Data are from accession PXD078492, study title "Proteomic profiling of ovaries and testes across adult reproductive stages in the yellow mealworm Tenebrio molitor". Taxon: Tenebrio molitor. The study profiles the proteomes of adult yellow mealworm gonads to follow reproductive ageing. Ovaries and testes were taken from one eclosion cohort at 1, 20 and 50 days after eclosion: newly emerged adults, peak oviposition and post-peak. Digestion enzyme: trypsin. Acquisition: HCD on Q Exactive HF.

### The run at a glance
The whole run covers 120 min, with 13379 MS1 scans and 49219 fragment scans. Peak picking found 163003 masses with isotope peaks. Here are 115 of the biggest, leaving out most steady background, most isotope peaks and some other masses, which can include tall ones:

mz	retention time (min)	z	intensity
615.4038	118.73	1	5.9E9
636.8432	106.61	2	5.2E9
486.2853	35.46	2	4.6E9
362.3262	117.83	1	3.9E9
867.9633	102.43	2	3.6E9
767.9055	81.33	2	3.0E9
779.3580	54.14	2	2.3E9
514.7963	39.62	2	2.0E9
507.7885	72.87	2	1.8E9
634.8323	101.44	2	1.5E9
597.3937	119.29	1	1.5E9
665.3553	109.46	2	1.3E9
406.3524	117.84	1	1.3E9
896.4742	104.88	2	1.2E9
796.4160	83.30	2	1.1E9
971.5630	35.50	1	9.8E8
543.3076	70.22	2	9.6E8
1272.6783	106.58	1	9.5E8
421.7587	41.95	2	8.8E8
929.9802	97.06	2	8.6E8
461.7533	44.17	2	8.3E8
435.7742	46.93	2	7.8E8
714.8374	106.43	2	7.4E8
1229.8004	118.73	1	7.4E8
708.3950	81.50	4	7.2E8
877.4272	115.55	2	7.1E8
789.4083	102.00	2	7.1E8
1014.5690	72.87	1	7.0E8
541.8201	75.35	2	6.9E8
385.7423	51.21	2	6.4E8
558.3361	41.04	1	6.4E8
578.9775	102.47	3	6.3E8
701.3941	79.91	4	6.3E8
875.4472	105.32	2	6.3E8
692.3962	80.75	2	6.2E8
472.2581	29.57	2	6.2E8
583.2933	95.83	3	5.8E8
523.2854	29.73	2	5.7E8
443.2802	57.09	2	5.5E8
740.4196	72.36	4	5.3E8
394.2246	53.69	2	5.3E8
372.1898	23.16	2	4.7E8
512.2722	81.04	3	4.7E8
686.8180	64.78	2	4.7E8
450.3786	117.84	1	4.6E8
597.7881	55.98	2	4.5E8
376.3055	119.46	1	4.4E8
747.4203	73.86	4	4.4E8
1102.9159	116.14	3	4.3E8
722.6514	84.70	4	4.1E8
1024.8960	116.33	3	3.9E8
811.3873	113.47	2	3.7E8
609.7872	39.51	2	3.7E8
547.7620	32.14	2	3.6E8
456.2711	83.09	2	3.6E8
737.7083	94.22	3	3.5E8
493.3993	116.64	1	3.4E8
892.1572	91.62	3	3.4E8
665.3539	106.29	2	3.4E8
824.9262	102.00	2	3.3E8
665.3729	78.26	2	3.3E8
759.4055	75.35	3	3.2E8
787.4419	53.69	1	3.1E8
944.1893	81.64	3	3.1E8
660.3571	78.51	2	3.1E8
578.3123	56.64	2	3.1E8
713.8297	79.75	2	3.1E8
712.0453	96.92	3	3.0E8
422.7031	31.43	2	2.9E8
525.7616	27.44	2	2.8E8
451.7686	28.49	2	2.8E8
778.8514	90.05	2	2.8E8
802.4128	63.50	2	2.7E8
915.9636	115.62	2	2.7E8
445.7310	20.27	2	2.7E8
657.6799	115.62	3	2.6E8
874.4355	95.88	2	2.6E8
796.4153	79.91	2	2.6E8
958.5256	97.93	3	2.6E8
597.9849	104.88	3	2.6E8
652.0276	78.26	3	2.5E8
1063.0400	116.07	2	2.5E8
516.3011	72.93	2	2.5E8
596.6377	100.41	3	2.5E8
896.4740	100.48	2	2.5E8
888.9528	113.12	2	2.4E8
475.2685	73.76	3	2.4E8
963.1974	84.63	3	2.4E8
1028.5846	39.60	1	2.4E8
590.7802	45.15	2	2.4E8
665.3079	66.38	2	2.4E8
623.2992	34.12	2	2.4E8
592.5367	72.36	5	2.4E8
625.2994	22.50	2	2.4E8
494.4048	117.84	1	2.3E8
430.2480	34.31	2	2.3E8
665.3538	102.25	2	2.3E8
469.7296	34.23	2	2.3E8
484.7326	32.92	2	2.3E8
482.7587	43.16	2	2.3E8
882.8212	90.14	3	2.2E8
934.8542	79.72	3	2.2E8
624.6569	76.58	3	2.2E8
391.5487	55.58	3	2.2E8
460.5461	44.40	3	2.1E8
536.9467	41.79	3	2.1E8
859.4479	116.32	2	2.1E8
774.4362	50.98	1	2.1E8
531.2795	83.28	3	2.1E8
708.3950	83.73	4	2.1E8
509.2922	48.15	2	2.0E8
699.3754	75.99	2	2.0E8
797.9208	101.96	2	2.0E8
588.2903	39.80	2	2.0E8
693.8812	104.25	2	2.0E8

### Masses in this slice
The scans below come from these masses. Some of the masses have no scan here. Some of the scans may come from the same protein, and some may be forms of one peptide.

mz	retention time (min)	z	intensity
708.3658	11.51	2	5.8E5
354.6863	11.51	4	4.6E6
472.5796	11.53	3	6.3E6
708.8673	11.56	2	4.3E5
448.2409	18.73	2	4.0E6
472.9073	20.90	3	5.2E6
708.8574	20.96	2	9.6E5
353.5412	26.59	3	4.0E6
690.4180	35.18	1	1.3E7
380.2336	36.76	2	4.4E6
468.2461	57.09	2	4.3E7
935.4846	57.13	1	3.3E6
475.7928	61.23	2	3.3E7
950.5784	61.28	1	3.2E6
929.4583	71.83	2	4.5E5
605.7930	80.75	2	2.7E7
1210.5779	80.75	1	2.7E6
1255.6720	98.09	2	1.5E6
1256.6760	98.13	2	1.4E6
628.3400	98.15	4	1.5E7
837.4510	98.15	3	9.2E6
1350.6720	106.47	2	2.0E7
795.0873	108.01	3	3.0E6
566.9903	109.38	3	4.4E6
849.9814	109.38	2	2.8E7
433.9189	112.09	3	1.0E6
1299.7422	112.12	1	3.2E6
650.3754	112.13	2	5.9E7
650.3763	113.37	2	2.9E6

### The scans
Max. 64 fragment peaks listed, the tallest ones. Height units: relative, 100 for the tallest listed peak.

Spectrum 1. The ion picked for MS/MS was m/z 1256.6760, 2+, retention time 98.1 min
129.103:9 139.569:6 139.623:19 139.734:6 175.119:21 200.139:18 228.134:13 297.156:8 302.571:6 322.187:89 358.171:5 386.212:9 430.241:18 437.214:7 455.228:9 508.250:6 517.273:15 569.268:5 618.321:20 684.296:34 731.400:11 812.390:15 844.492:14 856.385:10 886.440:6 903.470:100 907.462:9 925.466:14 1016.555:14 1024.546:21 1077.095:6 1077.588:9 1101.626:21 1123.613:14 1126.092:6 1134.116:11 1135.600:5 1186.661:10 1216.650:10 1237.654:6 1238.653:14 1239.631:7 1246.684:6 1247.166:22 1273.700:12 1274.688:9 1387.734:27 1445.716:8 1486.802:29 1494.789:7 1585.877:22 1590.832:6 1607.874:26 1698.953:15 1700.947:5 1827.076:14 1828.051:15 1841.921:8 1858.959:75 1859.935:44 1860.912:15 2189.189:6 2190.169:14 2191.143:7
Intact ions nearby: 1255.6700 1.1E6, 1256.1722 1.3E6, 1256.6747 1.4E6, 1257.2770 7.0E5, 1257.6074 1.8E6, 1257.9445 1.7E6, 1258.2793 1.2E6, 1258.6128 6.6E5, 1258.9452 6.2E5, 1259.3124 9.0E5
Putative peptide: KDNPNDKLVVNSGLIPGQIADFR via the M+2 peak
How sure: 99%
Also possible: none
From: Apolipophorin (GEV33_014302, A0A8J6LD42)
Explained peaks: 175.119: y1; 322.187: y2; 437.214: y3; 508.250: y4; 903.470: y8; 1016.555: y9; 1186.661: y11; 1273.700: y12; 1387.734: y13; 1486.802: y14; 1585.877: y15; 1698.953: y16; 1077.095: y20^2; 1134.116: y21^2; 358.171: b3; 455.228: b4; 569.268: b5; 684.296: b6; 812.390: b7; 925.466: b8; 1024.546: b9; 1123.613: b10; 1237.654: b11; 1494.789: b14; 1607.874: b15; 886.440: y8-NH3; 907.462: b8-H2O; 1590.832: b15-NH3; 1247.166: precursor-NH3^2; 1077.588: y20^2 M+1; 1238.653: b11 M+1

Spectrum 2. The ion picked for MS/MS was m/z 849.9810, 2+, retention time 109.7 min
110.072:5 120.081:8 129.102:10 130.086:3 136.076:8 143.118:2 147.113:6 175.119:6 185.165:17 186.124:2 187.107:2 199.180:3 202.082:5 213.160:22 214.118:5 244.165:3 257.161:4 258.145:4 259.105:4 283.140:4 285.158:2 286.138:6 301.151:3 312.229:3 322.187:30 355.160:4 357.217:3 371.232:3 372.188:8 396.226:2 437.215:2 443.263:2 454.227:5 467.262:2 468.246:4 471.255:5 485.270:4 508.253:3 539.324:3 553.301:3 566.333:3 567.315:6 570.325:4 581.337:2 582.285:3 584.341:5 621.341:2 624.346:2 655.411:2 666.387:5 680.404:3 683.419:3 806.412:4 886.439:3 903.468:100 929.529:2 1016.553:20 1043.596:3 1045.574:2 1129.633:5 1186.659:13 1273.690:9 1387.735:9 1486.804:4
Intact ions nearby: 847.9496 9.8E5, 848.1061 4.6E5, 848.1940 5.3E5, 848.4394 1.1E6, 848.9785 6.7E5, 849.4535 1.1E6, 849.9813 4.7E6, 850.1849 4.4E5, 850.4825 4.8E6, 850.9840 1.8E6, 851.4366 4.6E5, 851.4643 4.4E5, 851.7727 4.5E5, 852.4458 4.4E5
Putative peptide: LVVNSGLIPGQIADFR
How sure: 99%
Also possible: none
From: Apolipophorin (GEV33_014302, A0A8J6LD42)
Explained peaks: 175.119: y1; 322.187: y2; 437.215: y3; 508.253: y4; 621.341: y5; 806.412: y7; 903.468: y8; 1016.553: y9; 1129.633: y10; 1186.659: y11; 1273.690: y12; 1387.735: y13; 1486.804: y14; 213.160: b2; 312.229: b3; 570.325: b6; 886.439: y8-NH3; 553.301: b6-NH3; 666.387: b7-NH3; 185.165: a2; 186.124: internal VN-CO; 202.082: internal NS; 214.118: internal VN; 258.145: internal SGL; 259.105: internal NSG; 283.140: internal PGQ; 301.151: internal VNS; 372.188: internal NSGL; 396.226: internal IPGQ; 467.262: internal PGQIA; 582.285: internal PGQIAD; 120.081: Imm-F

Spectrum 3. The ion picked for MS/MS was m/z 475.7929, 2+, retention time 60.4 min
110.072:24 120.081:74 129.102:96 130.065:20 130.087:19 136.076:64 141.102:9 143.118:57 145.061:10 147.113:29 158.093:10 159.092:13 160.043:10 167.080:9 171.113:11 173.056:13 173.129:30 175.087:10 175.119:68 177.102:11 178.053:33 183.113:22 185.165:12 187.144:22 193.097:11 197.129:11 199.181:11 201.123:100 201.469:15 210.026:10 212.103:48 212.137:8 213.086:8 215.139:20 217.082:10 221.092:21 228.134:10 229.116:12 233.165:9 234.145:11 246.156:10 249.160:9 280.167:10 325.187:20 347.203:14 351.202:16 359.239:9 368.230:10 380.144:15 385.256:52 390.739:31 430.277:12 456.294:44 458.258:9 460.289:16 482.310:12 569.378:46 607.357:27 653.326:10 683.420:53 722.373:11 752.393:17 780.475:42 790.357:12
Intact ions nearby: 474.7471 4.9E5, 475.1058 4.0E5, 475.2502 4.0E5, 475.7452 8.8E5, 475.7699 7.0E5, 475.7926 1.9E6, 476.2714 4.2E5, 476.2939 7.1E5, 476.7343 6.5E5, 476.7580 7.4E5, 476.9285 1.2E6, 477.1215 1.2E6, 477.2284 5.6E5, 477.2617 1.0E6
Putative peptide: AVPNLAPLR
How sure: 99%
Also possible: none
From: Apolipophorin (GEV33_014302, A0A8J6LD42)
Explained peaks: 175.119: y1; 385.256: y3; 456.294: y4; 569.378: y5; 683.420: y6; 780.475: y7; 390.739: y7^2; 171.113: b2; 158.093: y1-NH3; 368.230: y3-NH3; 143.118: a2; 325.187: internal PNL

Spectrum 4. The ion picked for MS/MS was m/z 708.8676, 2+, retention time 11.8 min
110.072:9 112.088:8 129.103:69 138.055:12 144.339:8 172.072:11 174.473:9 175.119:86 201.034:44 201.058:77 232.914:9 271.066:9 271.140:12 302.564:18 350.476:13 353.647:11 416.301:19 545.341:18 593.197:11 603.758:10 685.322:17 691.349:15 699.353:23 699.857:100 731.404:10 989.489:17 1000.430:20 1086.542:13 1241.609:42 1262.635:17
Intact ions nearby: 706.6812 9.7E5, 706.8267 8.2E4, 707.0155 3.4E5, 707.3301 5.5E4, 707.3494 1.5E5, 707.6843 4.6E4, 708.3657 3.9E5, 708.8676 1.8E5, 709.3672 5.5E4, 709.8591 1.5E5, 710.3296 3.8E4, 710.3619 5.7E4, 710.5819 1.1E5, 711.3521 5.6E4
Putative peptide: NGVREEGEELKR via the M+1 peak
How sure: 99%
Also possible: none
From: Apolipophorin (GEV33_014302, A0A8J6LD42)
Explained peaks: 175.119: y1; 416.301: y3; 545.341: y4; 731.404: y6; 989.489: y8; 172.072: b2; 271.140: b3; 685.322: b6; 1000.430: b9; 1241.609: b11; 699.353: precursor-H2O^2; 699.857: precursor-NH3^2; 112.088: Imm-R-NH3

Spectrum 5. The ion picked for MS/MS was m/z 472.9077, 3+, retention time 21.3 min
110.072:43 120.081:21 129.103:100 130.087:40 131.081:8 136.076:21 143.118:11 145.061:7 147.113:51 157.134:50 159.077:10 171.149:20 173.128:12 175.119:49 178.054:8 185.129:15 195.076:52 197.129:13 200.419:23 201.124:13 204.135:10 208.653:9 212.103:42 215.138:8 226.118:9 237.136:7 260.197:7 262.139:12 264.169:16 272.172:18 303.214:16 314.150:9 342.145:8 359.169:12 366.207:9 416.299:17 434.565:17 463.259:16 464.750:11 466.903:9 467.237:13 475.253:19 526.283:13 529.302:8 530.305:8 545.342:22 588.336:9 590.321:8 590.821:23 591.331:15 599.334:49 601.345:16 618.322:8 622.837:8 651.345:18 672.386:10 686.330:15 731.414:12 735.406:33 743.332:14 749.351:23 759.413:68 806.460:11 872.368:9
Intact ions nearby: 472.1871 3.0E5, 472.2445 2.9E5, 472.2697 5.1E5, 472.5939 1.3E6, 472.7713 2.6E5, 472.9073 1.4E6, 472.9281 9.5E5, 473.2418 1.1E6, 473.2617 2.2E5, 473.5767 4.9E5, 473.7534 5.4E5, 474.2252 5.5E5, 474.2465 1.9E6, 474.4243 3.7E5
Putative peptide: N(+0.98)GVREEGEELKR
How sure: 99%
Also possible: none
From: Apolipophorin (GEV33_014302, A0A8J6LD42)
Explained peaks: 175.119: y1; 303.214: y2; 416.299: y3; 208.653: y3^2; 545.342: y4; 366.207: y6^2; 622.837: y10^2; 651.345: y11^2; 434.565: y11^3; 743.332: b7; 264.169: y4-H2O^2; 145.061: a2; 466.903: precursor-H2O^3; 467.237: precursor-NH3^3

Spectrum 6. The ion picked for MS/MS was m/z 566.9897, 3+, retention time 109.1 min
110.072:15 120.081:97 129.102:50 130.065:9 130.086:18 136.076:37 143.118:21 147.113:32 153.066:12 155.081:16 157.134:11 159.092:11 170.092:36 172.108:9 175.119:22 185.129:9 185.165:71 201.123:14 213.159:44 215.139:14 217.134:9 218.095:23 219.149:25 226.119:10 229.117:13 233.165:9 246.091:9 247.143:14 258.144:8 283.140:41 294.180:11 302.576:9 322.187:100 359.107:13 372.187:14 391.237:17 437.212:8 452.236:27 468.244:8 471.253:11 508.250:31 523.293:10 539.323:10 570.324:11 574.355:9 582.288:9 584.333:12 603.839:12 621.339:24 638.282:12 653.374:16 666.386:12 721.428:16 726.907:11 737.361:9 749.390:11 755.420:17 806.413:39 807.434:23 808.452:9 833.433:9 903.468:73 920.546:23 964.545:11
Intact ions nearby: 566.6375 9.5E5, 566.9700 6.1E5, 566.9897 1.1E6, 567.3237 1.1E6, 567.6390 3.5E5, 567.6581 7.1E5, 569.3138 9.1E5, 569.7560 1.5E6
Same neutral mass as scan 2, at another charge. Recurring here: scan 2's b6, y1, y2, y3, y4, y5, y7 and y8.
Putative peptide: LVVNSGLIPGQIADFR
How sure: 99%
Also possible: none
From: Apolipophorin (GEV33_014302, A0A8J6LD42)
Explained peaks: 175.119: y1; 322.187: y2; 437.212: y3; 508.250: y4; 621.339: y5; 749.390: y6; 806.413: y7; 903.468: y8; 452.236: y8^2; 213.159: b2; 570.324: b6; 666.386: b7-NH3; 185.165: a2; 155.081: internal PG; 157.134: internal IA-CO; 185.129: internal IA; 258.144: internal SGL; 283.140: internal PGQ; 372.187: internal NSGL; 582.288: internal PGQIAD; 120.081: Imm-F

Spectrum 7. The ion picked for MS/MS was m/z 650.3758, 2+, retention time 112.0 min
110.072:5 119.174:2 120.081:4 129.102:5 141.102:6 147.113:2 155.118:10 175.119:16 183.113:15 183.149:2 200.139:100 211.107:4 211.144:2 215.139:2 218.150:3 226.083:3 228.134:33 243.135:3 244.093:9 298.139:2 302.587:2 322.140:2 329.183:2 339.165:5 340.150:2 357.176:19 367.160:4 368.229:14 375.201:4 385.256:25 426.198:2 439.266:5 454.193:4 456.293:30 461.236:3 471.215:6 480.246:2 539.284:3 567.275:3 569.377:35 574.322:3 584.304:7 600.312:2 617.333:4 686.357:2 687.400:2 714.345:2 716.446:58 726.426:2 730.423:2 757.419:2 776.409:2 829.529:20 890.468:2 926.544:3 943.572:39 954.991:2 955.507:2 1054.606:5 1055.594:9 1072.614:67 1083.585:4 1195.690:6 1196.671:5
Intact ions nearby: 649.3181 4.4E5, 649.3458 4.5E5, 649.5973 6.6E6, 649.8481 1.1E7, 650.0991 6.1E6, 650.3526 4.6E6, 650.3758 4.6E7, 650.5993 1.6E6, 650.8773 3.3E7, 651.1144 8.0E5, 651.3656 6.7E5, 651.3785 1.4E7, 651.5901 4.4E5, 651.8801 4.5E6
Putative peptide: NIENLFLAPLR
How sure: 99%
Also possible: none
From: Apolipophorin (GEV33_014302, A0A8J6LD42)
Explained peaks: 175.119: y1; 385.256: y3; 456.293: y4; 569.377: y5; 716.446: y6; 829.529: y7; 943.572: y8; 1072.614: y9; 228.134: b2; 357.176: b3; 471.215: b4; 584.304: b5; 368.229: y3-NH3; 439.266: y4-NH3; 926.544: y8-NH3; 1054.606: y9-H2O; 1055.594: y9-NH3; 211.107: b2-NH3; 339.165: b3-H2O; 340.150: b3-NH3; 454.193: b4-NH3; 567.275: b5-NH3; 714.345: b6-NH3; 200.139: a2; 329.183: a3; 183.149: internal PL-CO; 211.144: internal PL; 215.139: internal IE-CO; 226.083: internal EN-H2O; 243.135: internal IE; 244.093: internal EN; 375.201: internal NLF; 120.081: Imm-F
Probable co-eluting peptide: RKLETELQTLHSDLDELLNEAK, 4+, precursor 649.60. Ions: 147.113: y1; 218.150: y2; 461.236: y4; 574.322: y5; 687.400: y6; 757.419: b6

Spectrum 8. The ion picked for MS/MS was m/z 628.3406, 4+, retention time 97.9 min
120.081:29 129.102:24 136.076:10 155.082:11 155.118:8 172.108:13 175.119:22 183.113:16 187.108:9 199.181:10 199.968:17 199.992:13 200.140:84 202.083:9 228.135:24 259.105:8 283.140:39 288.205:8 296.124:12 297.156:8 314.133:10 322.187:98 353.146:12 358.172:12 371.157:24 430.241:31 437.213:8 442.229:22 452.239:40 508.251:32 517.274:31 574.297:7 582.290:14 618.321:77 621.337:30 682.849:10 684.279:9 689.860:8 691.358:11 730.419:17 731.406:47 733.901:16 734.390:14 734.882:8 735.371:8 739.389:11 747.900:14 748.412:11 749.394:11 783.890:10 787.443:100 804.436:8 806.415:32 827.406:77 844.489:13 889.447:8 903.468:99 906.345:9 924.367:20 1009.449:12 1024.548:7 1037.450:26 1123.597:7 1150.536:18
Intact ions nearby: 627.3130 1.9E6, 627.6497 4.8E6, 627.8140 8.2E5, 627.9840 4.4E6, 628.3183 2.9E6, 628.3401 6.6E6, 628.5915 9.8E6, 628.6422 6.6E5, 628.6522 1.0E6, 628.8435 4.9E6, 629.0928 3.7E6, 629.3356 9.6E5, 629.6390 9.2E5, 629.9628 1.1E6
Compared with scan 2, the neutral mass is about 811.39 Da heavier. Shared peaks include scan 2's y1, y2, y3, y4, y5, y7 and y8. Moved by the same mass: that scan's b2 to 1024.548 (b9 here).
Putative peptide: KDNPNDKLVVNSGLIPGQIADFR
How sure: 99%
Also possible: none
From: Apolipophorin (GEV33_014302, A0A8J6LD42)
Explained peaks: 175.119: y1; 322.187: y2; 437.213: y3; 508.251: y4; 621.337: y5; 749.394: y6; 806.415: y7; 903.468: y8; 452.239: y8^2; 358.172: b3; 1024.548: b9; 442.229: b12^3; 691.358: b13^2; 747.900: b14^2; 804.436: b15^2; 682.849: b13-NH3^2; 739.389: b14-NH3^2; 259.105: internal NSG; 283.140: internal PGQ; 582.290: internal PGQIAD; 120.081: Imm-F

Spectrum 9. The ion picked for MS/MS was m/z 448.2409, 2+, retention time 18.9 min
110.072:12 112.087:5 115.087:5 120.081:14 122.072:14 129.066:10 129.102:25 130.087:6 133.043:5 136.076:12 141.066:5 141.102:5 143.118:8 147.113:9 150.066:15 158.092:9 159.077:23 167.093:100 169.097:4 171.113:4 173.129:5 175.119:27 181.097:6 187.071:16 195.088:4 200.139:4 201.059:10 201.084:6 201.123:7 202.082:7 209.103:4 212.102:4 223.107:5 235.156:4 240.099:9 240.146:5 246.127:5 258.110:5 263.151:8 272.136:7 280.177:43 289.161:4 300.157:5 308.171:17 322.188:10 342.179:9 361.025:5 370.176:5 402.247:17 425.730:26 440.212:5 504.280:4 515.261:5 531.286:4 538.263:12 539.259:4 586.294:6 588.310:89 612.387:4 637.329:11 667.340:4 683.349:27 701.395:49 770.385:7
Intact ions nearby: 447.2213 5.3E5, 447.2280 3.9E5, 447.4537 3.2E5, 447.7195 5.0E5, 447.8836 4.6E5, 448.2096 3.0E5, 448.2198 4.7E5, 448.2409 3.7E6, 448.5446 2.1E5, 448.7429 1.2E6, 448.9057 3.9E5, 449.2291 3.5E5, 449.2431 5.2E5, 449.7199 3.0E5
Putative peptide: (+57.02)-HLGEIGGR
How sure: 55%
Also possible: H(+57.02)LGEIGGR [30%]
From: Apolipophorin (GEV33_014302, A0A8J6LD42)
Explained peaks (best match): 175.119: y1; 289.161: y3; 402.247: y4; 531.286: y5; 588.310: y6; 701.395: y7; 195.088: b1; 308.171: b2; 158.092: y1-NH3; 272.136: y3-NH3; 167.093: a1; 280.177: a2; 143.118: internal LG-CO; 159.077: internal GE-CO; 171.113: internal LG; 187.071: internal GE; 300.157: internal LGE; 110.072: Imm-H; 112.087: Imm-R-NH3

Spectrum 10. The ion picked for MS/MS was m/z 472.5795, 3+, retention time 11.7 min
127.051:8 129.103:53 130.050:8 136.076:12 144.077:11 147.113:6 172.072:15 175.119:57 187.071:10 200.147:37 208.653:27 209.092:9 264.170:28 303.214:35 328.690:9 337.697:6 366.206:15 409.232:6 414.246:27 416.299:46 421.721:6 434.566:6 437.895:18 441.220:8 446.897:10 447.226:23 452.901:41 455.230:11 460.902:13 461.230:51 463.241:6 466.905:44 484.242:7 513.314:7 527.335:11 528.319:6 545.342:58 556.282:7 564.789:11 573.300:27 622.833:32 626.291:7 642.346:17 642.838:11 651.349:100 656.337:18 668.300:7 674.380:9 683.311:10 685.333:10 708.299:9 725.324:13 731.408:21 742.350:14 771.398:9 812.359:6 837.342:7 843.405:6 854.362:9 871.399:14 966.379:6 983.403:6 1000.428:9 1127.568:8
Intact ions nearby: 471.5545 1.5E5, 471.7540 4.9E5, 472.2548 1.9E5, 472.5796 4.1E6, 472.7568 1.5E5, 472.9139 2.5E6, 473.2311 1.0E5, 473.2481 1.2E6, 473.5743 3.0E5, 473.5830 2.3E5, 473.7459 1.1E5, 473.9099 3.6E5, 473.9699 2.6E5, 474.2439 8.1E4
Relative to scan 5, the neutral mass is about 0.98 Da lighter. Recurring here: that scan's y2, y3, y3^2, y4, y6^2, y10^2, y11^2 and y11^3. Moved by the same mass: scan 5's b7 to 742.350.
Putative peptide: NGVREEGEELKR
How sure: 99%
Also possible: none
From: Apolipophorin (GEV33_014302, A0A8J6LD42)
Explained peaks: 175.119: y1; 303.214: y2; 416.299: y3; 208.653: y3^2; 545.342: y4; 674.380: y5; 337.697: y5^2; 731.408: y6; 366.206: y6^2; 573.300: y9^2; 622.833: y10^2; 651.349: y11^2; 434.566: y11^3; 172.072: b2; 556.282: b5; 685.333: b6; 742.350: b7; 871.399: b8; 1000.428: b9; 527.335: y4-H2O; 528.319: y4-NH3; 264.170: y4-H2O^2; 328.690: y5-H2O^2; 421.721: y7-H2O^2; 1127.568: y9-H2O; 564.789: y9-NH3^2; 642.346: y11-H2O^2; 642.838: y11-NH3^2; 409.232: b4-H2O; 668.300: b6-NH3; 725.324: b7-NH3; 854.362: b8-NH3; 983.403: b9-NH3; 144.077: a2; 466.905: precursor-NH3^3; 187.071: internal EG

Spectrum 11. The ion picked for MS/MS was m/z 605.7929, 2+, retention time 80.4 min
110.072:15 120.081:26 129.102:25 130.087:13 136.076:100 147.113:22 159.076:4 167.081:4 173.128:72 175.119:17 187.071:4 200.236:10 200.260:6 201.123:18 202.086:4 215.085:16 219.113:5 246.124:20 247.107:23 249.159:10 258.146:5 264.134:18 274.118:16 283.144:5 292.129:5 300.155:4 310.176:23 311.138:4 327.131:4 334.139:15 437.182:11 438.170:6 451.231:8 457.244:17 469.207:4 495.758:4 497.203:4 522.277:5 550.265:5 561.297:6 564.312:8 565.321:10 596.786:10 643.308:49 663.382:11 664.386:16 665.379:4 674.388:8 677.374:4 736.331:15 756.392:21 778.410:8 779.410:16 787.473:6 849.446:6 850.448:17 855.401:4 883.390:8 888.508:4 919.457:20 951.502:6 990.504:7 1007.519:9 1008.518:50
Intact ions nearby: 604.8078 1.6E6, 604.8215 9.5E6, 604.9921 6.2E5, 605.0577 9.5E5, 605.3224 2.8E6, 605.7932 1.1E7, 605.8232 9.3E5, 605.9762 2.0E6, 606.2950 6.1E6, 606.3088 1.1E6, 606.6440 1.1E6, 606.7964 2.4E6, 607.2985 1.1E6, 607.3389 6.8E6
Putative peptide: QYYIGEFYK
How sure: 99%
Also possible: none
From: Apolipophorin (GEV33_014302, A0A8J6LD42)
Explained peaks: 147.113: y1; 310.176: y2; 457.244: y3; 643.308: y5; 756.392: y6; 919.457: y7; 292.129: b2; 129.102: y1-H2O; 130.087: y1-NH3; 451.231: y7-H2O^2; 274.118: b2-H2O; 437.182: b3-H2O; 438.170: b3-NH3; 550.265: b4-H2O; 736.331: b6-H2O; 883.390: b7-H2O; 264.134: a2; 596.786: precursor-H2O^2; 159.076: internal GE-CO; 187.071: internal GE; 283.144: internal FY-CO; 300.155: internal IGE; 311.138: internal FY; 334.139: internal GEF; 497.203: internal GEFY; 120.081: Imm-F; 136.076: Imm-Y

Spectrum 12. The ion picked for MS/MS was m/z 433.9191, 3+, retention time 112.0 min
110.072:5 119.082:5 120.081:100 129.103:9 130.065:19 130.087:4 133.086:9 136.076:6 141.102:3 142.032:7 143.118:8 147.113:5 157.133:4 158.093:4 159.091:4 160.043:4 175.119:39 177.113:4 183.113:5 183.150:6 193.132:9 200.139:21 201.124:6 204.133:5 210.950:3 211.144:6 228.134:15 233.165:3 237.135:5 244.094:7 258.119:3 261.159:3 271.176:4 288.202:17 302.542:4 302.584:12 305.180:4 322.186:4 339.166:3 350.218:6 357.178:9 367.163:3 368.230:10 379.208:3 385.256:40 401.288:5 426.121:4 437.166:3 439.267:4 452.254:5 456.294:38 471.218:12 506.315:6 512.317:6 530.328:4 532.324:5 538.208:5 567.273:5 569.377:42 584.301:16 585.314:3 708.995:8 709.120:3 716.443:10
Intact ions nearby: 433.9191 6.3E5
The same neutral mass as scan 7, at another charge and at about the same time. The peaks in common include that scan's b3, b4, b5, y1, y3, y4, y5 and y6.
Putative peptide: NIENLFLAPLR
How sure: 99%
Also possible: none
From: Apolipophorin (GEV33_014302, A0A8J6LD42)
Explained peaks: 175.119: y1; 288.202: y2; 385.256: y3; 193.132: y3^2; 456.294: y4; 569.377: y5; 716.443: y6; 228.134: b2; 357.178: b3; 471.218: b4; 584.301: b5; 158.093: y1-NH3; 271.176: y2-NH3; 368.230: y3-NH3; 439.267: y4-NH3; 350.218: y6-NH3^2; 339.166: b3-H2O; 567.273: b5-NH3; 200.139: a2; 183.150: internal PL-CO; 211.144: internal PL; 233.165: internal LF-CO; 244.094: internal EN; 261.159: internal LF; 120.081: Imm-F

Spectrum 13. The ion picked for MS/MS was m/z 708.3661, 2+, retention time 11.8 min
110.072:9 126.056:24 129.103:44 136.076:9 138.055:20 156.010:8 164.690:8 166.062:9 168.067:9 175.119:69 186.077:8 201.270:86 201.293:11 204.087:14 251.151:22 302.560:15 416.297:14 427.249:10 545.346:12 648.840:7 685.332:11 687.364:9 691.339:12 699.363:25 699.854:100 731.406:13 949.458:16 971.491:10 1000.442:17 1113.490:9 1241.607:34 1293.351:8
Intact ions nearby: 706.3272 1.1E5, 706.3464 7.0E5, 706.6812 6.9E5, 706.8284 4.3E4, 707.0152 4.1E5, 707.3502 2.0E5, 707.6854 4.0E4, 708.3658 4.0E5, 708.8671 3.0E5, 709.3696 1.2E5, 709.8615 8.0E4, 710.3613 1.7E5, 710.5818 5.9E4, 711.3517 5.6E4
Same neutral mass as scan 10, at another charge and at about the same time. Shared peaks include scan 10's b6, b9, y1, y3, y4 and y6.
Putative peptide: NGVREEGEELKR
How sure: 90%
Also possible: none
From: Apolipophorin (GEV33_014302, A0A8J6LD42)
Explained peaks: 175.119: y1; 416.297: y3; 545.346: y4; 731.406: y6; 427.249: b4; 685.332: b6; 1000.442: b9; 1241.607: b11; 971.491: y8-H2O; 699.363: precursor-H2O^2; 699.854: precursor-NH3^2

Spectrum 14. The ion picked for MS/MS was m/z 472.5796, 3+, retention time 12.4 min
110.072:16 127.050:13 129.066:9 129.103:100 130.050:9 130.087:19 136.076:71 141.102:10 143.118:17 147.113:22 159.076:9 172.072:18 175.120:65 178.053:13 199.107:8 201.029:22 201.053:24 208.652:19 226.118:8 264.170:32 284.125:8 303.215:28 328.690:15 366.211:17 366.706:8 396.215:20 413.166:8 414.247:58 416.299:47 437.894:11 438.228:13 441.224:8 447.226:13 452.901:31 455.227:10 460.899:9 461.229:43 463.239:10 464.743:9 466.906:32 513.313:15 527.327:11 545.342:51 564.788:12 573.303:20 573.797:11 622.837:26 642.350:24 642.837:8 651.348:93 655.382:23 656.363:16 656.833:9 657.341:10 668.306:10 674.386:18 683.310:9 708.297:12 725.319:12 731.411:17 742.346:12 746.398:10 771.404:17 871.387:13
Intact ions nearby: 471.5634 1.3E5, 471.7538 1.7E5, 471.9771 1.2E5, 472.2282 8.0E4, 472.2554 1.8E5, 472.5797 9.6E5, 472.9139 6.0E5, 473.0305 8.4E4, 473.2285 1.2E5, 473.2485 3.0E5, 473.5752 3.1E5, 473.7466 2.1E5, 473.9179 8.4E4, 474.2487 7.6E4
Same precursor as scan 10. The peaks in common include that scan's y3^2, y4, y5, y6, y6^2, y9^2, y10^2 and y11^2.
Putative peptide: NGVREEGEELKR
How sure: 99%
Also possible: none
From: Apolipophorin (GEV33_014302, A0A8J6LD42)
Explained peaks: 175.120: y1; 303.215: y2; 416.299: y3; 208.652: y3^2; 545.342: y4; 674.386: y5; 731.411: y6; 366.211: y6^2; 573.303: y9^2; 622.837: y10^2; 651.348: y11^2; 172.072: b2; 742.346: b7; 871.387: b8; 527.327: y4-H2O; 264.170: y4-H2O^2; 328.690: y5-H2O^2; 564.788: y9-NH3^2; 642.350: y11-H2O^2; 642.837: y11-NH3^2; 668.306: b6-NH3; 725.319: b7-NH3; 466.906: precursor-NH3^3

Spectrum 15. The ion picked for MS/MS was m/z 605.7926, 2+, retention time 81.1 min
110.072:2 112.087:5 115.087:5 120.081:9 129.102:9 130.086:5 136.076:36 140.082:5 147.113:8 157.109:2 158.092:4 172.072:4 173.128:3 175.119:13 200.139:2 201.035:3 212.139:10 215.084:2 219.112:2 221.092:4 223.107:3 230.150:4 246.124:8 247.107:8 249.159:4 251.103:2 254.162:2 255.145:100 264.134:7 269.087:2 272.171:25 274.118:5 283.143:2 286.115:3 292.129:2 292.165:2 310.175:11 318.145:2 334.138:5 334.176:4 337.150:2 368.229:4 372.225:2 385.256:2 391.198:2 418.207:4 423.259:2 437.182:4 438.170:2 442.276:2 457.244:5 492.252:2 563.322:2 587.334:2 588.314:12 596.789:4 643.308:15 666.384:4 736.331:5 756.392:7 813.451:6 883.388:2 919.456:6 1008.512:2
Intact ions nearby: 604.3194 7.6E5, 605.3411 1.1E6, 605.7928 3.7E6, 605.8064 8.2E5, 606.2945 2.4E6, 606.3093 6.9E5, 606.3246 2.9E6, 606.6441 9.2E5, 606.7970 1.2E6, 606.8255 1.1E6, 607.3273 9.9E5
The same precursor as scan 11. Recurring here: that scan's b2, y1, y2, y3, y5, y6 and y7.
Putative peptide: QYYIGEFYK
How sure: 99%
Also possible: none
From: Apolipophorin (GEV33_014302, A0A8J6LD42)
Explained peaks: 147.113: y1; 310.175: y2; 457.244: y3; 643.308: y5; 756.392: y6; 919.456: y7; 292.129: b2; 129.102: y1-H2O; 130.086: y1-NH3; 292.165: y2-H2O; 274.118: b2-H2O; 437.182: b3-H2O; 438.170: b3-NH3; 736.331: b6-H2O; 264.134: a2; 596.789: precursor-H2O^2; 334.138: internal GEF; 334.176: internal YIG; 120.081: Imm-F; 136.076: Imm-Y

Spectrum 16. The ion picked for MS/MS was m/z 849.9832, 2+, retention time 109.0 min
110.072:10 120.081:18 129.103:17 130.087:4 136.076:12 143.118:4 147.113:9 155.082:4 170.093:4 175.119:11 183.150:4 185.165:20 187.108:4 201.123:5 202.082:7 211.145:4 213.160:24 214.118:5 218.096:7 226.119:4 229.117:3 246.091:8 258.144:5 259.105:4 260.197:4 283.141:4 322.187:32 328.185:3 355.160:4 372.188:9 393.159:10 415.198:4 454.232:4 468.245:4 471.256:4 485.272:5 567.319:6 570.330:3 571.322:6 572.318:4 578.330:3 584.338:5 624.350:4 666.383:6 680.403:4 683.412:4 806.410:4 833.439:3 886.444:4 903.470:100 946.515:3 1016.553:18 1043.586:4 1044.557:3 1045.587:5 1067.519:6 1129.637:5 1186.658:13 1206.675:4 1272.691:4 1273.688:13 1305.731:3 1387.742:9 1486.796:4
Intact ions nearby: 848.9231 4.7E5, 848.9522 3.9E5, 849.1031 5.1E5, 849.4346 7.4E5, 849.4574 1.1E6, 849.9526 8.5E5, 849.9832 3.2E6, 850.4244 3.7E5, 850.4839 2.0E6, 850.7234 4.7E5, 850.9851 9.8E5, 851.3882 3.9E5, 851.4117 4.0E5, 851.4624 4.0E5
The same precursor as scan 2. Shared peaks include that scan's y7, y8, y9, y10, y11, y12, y13 and y14.
Putative peptide: LVVNSGLIPGQIADFR
How sure: 99%
Also possible: none
From: Apolipophorin (GEV33_014302, A0A8J6LD42)
Explained peaks: 175.119: y1; 322.187: y2; 806.410: y7; 903.470: y8; 1016.553: y9; 1129.637: y10; 1186.658: y11; 1273.688: y12; 1387.742: y13; 1486.796: y14; 213.160: b2; 570.330: b6; 683.412: b7; 886.444: y8-NH3; 666.383: b7-NH3; 185.165: a2; 155.082: internal PG; 183.150: internal IP-CO; 202.082: internal NS; 211.145: internal IP; 214.118: internal VN; 258.144: internal SGL; 259.105: internal NSG; 283.141: internal PGQ; 372.188: internal NSGL; 120.081: Imm-F

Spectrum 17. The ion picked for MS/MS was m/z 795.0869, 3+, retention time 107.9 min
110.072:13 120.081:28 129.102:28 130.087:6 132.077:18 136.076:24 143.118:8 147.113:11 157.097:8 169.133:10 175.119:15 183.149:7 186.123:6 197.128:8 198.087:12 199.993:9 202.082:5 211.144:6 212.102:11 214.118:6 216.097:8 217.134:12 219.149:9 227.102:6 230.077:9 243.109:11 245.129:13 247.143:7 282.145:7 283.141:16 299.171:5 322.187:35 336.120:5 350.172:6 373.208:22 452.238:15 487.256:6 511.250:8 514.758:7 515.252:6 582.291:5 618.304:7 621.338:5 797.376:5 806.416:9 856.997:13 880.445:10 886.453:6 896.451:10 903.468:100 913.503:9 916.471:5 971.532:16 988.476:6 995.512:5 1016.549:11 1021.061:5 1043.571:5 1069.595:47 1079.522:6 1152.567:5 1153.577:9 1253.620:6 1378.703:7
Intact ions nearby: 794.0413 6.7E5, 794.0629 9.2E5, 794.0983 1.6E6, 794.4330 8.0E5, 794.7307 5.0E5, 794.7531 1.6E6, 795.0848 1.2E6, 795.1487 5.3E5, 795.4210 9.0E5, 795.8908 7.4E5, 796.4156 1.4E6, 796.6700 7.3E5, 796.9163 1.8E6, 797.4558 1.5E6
Putative peptide: DNPNDKLVVNSGLIPGQIADFR via the M+1 peak
How sure: 99%
Also possible: none
From: Apolipophorin (GEV33_014302, A0A8J6LD42)
Explained peaks: 175.119: y1; 322.187: y2; 621.338: y5; 806.416: y7; 903.468: y8; 452.238: y8^2; 1016.549: y9; 971.532: y18^2; 230.077: b2; 797.376: b7; 896.451: b8; 995.512: b9; 1253.620: b12; 886.453: y8-NH3; 618.304: b12-H2O^2; 202.082: a2; 283.141: internal PGQ; 299.171: internal GQI; 582.291: internal PGQIAD; 120.081: Imm-F

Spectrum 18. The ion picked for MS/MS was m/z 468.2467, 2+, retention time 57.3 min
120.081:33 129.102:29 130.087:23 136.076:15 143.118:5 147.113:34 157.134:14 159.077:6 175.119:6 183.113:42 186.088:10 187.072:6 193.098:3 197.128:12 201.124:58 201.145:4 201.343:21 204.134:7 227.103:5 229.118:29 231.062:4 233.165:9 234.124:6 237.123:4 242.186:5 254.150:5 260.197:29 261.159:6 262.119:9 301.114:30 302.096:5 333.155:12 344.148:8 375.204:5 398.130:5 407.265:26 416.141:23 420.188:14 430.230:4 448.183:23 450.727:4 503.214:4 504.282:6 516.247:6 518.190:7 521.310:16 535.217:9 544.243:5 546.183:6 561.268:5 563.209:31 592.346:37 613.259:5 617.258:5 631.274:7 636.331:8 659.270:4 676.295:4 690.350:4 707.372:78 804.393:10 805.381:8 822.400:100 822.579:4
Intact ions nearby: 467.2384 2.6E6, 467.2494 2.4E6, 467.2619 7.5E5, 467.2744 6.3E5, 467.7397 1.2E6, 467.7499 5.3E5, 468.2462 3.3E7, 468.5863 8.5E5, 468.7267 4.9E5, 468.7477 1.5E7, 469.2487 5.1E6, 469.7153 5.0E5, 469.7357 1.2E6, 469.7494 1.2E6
Putative peptide: LDDANFLK
How sure: 99%
Also possible: none
From: Apolipophorin (GEV33_014302, A0A8J6LD42)
Explained peaks: 147.113: y1; 260.197: y2; 407.265: y3; 521.310: y4; 261.159: y4^2; 592.346: y5; 707.372: y6; 822.400: y7; 229.118: b2; 344.148: b3; 676.295: b6; 129.102: y1-H2O; 130.087: y1-NH3; 242.186: y2-H2O; 504.282: y4-NH3; 690.350: y6-NH3; 804.393: y7-H2O; 805.381: y7-NH3; 659.270: b6-NH3; 201.124: a2; 159.077: internal DA-CO; 186.088: internal AN; 187.072: internal DA; 231.062: internal DD; 234.124: internal NF-CO; 262.119: internal NF; 301.114: internal DAN; 302.096: internal DDA; 333.155: internal ANF; 375.204: internal NFL; 416.141: internal DDAN; 448.183: internal DANF; 120.081: Imm-F

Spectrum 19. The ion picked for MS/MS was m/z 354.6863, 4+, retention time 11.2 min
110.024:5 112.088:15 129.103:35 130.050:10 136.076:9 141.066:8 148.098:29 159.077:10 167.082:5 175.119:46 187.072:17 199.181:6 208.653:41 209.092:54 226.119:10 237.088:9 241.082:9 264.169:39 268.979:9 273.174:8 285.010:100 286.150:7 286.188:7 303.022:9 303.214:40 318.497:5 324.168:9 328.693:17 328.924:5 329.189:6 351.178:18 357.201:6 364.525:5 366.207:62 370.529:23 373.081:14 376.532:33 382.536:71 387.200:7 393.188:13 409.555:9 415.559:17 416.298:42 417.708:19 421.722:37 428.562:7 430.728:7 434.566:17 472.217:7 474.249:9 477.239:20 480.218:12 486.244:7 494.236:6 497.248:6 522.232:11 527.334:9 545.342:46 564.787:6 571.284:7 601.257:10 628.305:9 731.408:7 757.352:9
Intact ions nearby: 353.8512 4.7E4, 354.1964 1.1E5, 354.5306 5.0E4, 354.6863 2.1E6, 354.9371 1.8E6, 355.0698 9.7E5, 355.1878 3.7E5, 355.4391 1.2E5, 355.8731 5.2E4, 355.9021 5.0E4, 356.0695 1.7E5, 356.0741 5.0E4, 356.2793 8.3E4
The same neutral mass as scan 10, at another charge and at about the same time. The peaks in common include that scan's y1, y2, y3, y3^2, y4, y6, y6^2 and y11^3.
Putative peptide: NGVREEGEELKR
How sure: 99%
Also possible: none
From: Apolipophorin (GEV33_014302, A0A8J6LD42)
Explained peaks: 175.119: y1; 303.214: y2; 416.298: y3; 208.653: y3^2; 545.342: y4; 273.174: y4^2; 731.408: y6; 366.207: y6^2; 430.728: y7^2; 382.536: y9^3; 415.559: y10^3; 434.566: y11^3; 286.188: y2-NH3; 527.334: y4-H2O; 264.169: y4-H2O^2; 328.693: y5-H2O^2; 357.201: y6-H2O^2; 421.722: y7-H2O^2; 486.244: y8-H2O^2; 564.787: y9-NH3^2; 159.077: internal EG-CO; 187.072: internal EG; 286.150: internal RE; 472.217: internal REEG; 112.088: Imm-R-NH3

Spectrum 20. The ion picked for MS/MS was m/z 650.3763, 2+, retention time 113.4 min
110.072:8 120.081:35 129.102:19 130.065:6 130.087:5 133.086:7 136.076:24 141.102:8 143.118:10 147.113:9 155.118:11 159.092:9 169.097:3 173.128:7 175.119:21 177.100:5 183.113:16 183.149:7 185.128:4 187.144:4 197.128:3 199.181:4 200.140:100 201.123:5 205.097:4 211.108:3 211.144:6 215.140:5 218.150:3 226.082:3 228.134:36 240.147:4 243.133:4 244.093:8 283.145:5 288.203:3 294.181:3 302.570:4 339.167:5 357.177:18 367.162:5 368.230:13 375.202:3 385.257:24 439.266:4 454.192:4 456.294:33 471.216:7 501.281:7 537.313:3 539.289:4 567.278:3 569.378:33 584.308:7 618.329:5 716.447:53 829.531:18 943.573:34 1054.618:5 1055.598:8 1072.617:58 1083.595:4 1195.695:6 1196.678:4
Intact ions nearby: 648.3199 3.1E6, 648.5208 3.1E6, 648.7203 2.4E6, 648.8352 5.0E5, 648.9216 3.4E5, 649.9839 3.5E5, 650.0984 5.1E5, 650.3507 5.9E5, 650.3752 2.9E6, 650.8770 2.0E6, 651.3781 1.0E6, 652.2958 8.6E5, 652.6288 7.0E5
The same precursor as scan 7. Recurring here: scan 7's y1, y3, y4, y5, y6, y7, y8 and y9.
Putative peptide: NIENLFLAPLR
How sure: 99%
Also possible: none
From: Apolipophorin (GEV33_014302, A0A8J6LD42)
Explained peaks: 175.119: y1; 288.203: y2; 385.257: y3; 456.294: y4; 569.378: y5; 716.447: y6; 829.531: y7; 943.573: y8; 1072.617: y9; 228.134: b2; 357.177: b3; 471.216: b4; 584.308: b5; 368.230: y3-NH3; 439.266: y4-NH3; 1055.598: y9-NH3; 211.108: b2-NH3; 339.167: b3-H2O; 454.192: b4-NH3; 567.278: b5-NH3; 200.140: a2; 141.102: internal AP-CO; 169.097: internal AP; 183.149: internal PL-CO; 185.128: internal LA; 211.144: internal PL; 215.140: internal IE-CO; 226.082: internal EN-H2O; 243.133: internal IE; 244.093: internal EN; 375.202: internal NLF; 120.081: Imm-F

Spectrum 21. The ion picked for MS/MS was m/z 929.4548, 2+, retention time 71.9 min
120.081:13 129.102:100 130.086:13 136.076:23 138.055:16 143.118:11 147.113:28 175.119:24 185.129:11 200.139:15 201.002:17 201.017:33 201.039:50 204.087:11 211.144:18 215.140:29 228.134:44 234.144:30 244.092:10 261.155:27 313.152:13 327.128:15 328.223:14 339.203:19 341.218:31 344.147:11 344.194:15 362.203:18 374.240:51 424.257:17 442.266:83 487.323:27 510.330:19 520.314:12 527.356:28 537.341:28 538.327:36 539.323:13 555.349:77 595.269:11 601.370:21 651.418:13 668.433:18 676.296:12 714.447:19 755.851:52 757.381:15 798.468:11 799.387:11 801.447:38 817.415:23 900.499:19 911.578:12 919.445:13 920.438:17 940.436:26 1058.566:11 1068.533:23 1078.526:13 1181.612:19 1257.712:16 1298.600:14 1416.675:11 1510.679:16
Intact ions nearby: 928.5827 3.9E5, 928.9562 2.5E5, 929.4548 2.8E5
Putative peptide: LDDANFLKSDYNVQSK via the M+1 peak
How sure: 90%
Also possible: none
From: Apolipophorin (GEV33_014302, A0A8J6LD42)
Explained peaks: 147.113: y1; 234.144: y2; 362.203: y3; 940.436: y8; 1068.533: y9; 1181.612: y10; 757.381: y13^2; 344.147: b3; 676.296: b6; 129.102: y1-H2O; 130.086: y1-NH3; 344.194: y3-H2O; 920.438: precursor-NH3^2; 120.081: Imm-F; 136.076: Imm-Y

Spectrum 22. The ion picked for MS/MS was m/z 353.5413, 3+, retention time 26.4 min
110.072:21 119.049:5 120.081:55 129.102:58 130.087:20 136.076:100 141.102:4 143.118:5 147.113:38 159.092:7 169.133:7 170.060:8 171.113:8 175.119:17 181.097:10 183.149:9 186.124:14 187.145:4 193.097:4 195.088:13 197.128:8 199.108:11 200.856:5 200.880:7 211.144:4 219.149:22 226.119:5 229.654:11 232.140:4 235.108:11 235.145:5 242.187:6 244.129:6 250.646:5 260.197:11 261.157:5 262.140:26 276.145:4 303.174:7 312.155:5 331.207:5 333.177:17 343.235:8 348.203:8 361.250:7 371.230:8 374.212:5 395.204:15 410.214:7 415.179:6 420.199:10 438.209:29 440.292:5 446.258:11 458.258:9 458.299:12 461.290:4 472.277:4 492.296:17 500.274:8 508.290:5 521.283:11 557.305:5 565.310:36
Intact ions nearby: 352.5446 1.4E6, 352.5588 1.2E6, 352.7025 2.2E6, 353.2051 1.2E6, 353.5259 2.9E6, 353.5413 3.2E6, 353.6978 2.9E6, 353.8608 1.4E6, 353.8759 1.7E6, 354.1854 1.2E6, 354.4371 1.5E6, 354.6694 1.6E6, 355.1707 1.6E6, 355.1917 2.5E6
Putative peptide: IKEEILADK
How sure: 99%
Also possible: none
From: Apolipophorin (GEV33_014302, A0A8J6LD42)
Explained peaks: 147.113: y1; 262.140: y2; 333.177: y3; 446.258: y4; 242.187: b2; 371.230: b3; 500.274: b4; 129.102: y1-H2O; 130.087: y1-NH3; 244.129: y2-H2O; 343.235: a3; 472.277: a4

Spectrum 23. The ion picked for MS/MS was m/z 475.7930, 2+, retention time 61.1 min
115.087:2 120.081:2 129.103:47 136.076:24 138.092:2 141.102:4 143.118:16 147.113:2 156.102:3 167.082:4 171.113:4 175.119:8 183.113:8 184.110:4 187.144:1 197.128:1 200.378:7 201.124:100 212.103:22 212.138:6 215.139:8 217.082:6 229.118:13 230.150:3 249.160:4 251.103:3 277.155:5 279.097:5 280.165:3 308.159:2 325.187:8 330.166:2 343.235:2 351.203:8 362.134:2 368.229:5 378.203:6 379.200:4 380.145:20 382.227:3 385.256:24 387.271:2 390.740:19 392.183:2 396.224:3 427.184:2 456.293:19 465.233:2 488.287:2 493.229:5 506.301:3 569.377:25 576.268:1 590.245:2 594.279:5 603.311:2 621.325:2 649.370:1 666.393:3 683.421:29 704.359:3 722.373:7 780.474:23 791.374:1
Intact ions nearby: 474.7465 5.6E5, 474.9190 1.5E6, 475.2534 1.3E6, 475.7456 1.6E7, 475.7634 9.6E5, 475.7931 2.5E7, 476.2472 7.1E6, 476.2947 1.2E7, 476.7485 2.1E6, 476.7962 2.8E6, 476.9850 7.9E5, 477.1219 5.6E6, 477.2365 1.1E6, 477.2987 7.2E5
Same precursor as scan 3. Recurring here: that scan's b2, y1, y3, y4, y5, y6, y7 and y7^2.
Putative peptide: AVPNLAPLR
How sure: 99%
Also possible: none
From: Apolipophorin (GEV33_014302, A0A8J6LD42)
Explained peaks: 175.119: y1; 385.256: y3; 456.293: y4; 569.377: y5; 683.421: y6; 780.474: y7; 390.740: y7^2; 171.113: b2; 368.229: y3-NH3; 666.393: y6-NH3; 382.227: y7-NH3^2; 143.118: a2; 325.187: internal PNL; 396.224: internal PNLA

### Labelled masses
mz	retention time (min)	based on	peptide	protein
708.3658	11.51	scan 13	NGVREEGEELKR	Apolipophorin (A0A8J6LD42)
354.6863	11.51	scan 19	NGVREEGEELKR	Apolipophorin (A0A8J6LD42)
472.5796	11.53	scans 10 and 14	NGVREEGEELKR	Apolipophorin (A0A8J6LD42)
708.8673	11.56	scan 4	NGVREEGEELKR via the M+1 peak	Apolipophorin (A0A8J6LD42)
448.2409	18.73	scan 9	(+57.02)-HLGEIGGR (site uncertain)	Apolipophorin (A0A8J6LD42)
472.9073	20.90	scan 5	N(+0.98)GVREEGEELKR	Apolipophorin (A0A8J6LD42)
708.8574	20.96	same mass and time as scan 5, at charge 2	N(+0.98)GVREEGEELKR	Apolipophorin (A0A8J6LD42)
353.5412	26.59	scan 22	IKEEILADK	Apolipophorin (A0A8J6LD42)
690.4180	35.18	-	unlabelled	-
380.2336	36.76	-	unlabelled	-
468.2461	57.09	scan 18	LDDANFLK	Apolipophorin (A0A8J6LD42)
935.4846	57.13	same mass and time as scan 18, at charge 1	LDDANFLK	Apolipophorin (A0A8J6LD42)
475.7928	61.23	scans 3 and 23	AVPNLAPLR	Apolipophorin (A0A8J6LD42)
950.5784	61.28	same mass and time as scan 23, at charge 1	AVPNLAPLR	Apolipophorin (A0A8J6LD42)
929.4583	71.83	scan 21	LDDANFLKSDYNVQSK via the M+1 peak	Apolipophorin (A0A8J6LD42)
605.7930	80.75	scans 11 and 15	QYYIGEFYK	Apolipophorin (A0A8J6LD42)
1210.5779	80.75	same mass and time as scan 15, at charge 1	QYYIGEFYK	Apolipophorin (A0A8J6LD42)
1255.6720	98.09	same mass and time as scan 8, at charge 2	KDNPNDKLVVNSGLIPGQIADFR	Apolipophorin (A0A8J6LD42)
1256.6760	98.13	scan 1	KDNPNDKLVVNSGLIPGQIADFR via the M+2 peak	Apolipophorin (A0A8J6LD42)
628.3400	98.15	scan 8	KDNPNDKLVVNSGLIPGQIADFR	Apolipophorin (A0A8J6LD42)
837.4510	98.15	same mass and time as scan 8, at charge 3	KDNPNDKLVVNSGLIPGQIADFR	Apolipophorin (A0A8J6LD42)
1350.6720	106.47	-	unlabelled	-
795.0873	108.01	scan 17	DNPNDKLVVNSGLIPGQIADFR via the M+1 peak	Apolipophorin (A0A8J6LD42)
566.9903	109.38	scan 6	LVVNSGLIPGQIADFR	Apolipophorin (A0A8J6LD42)
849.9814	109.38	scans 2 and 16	LVVNSGLIPGQIADFR	Apolipophorin (A0A8J6LD42)
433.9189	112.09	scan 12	NIENLFLAPLR	Apolipophorin (A0A8J6LD42)
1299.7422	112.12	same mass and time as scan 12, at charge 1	NIENLFLAPLR	Apolipophorin (A0A8J6LD42)
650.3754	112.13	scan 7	NIENLFLAPLR	Apolipophorin (A0A8J6LD42)
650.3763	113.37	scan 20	NIENLFLAPLR	Apolipophorin (A0A8J6LD42)

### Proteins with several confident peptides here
- Scans 1, 2, 3, 4, 5, 6, 7, 8, 9, 10, 11, 12, 13, 14, 15, 16, 17, 18, 19, 20, 21, 22 and 23: 11 peptides of Apolipophorin (GEV33_014302, A0A8J6LD42). These scans cover residues 2369-2391, 2410-2448 and 2463-2497 of its 3355 residues.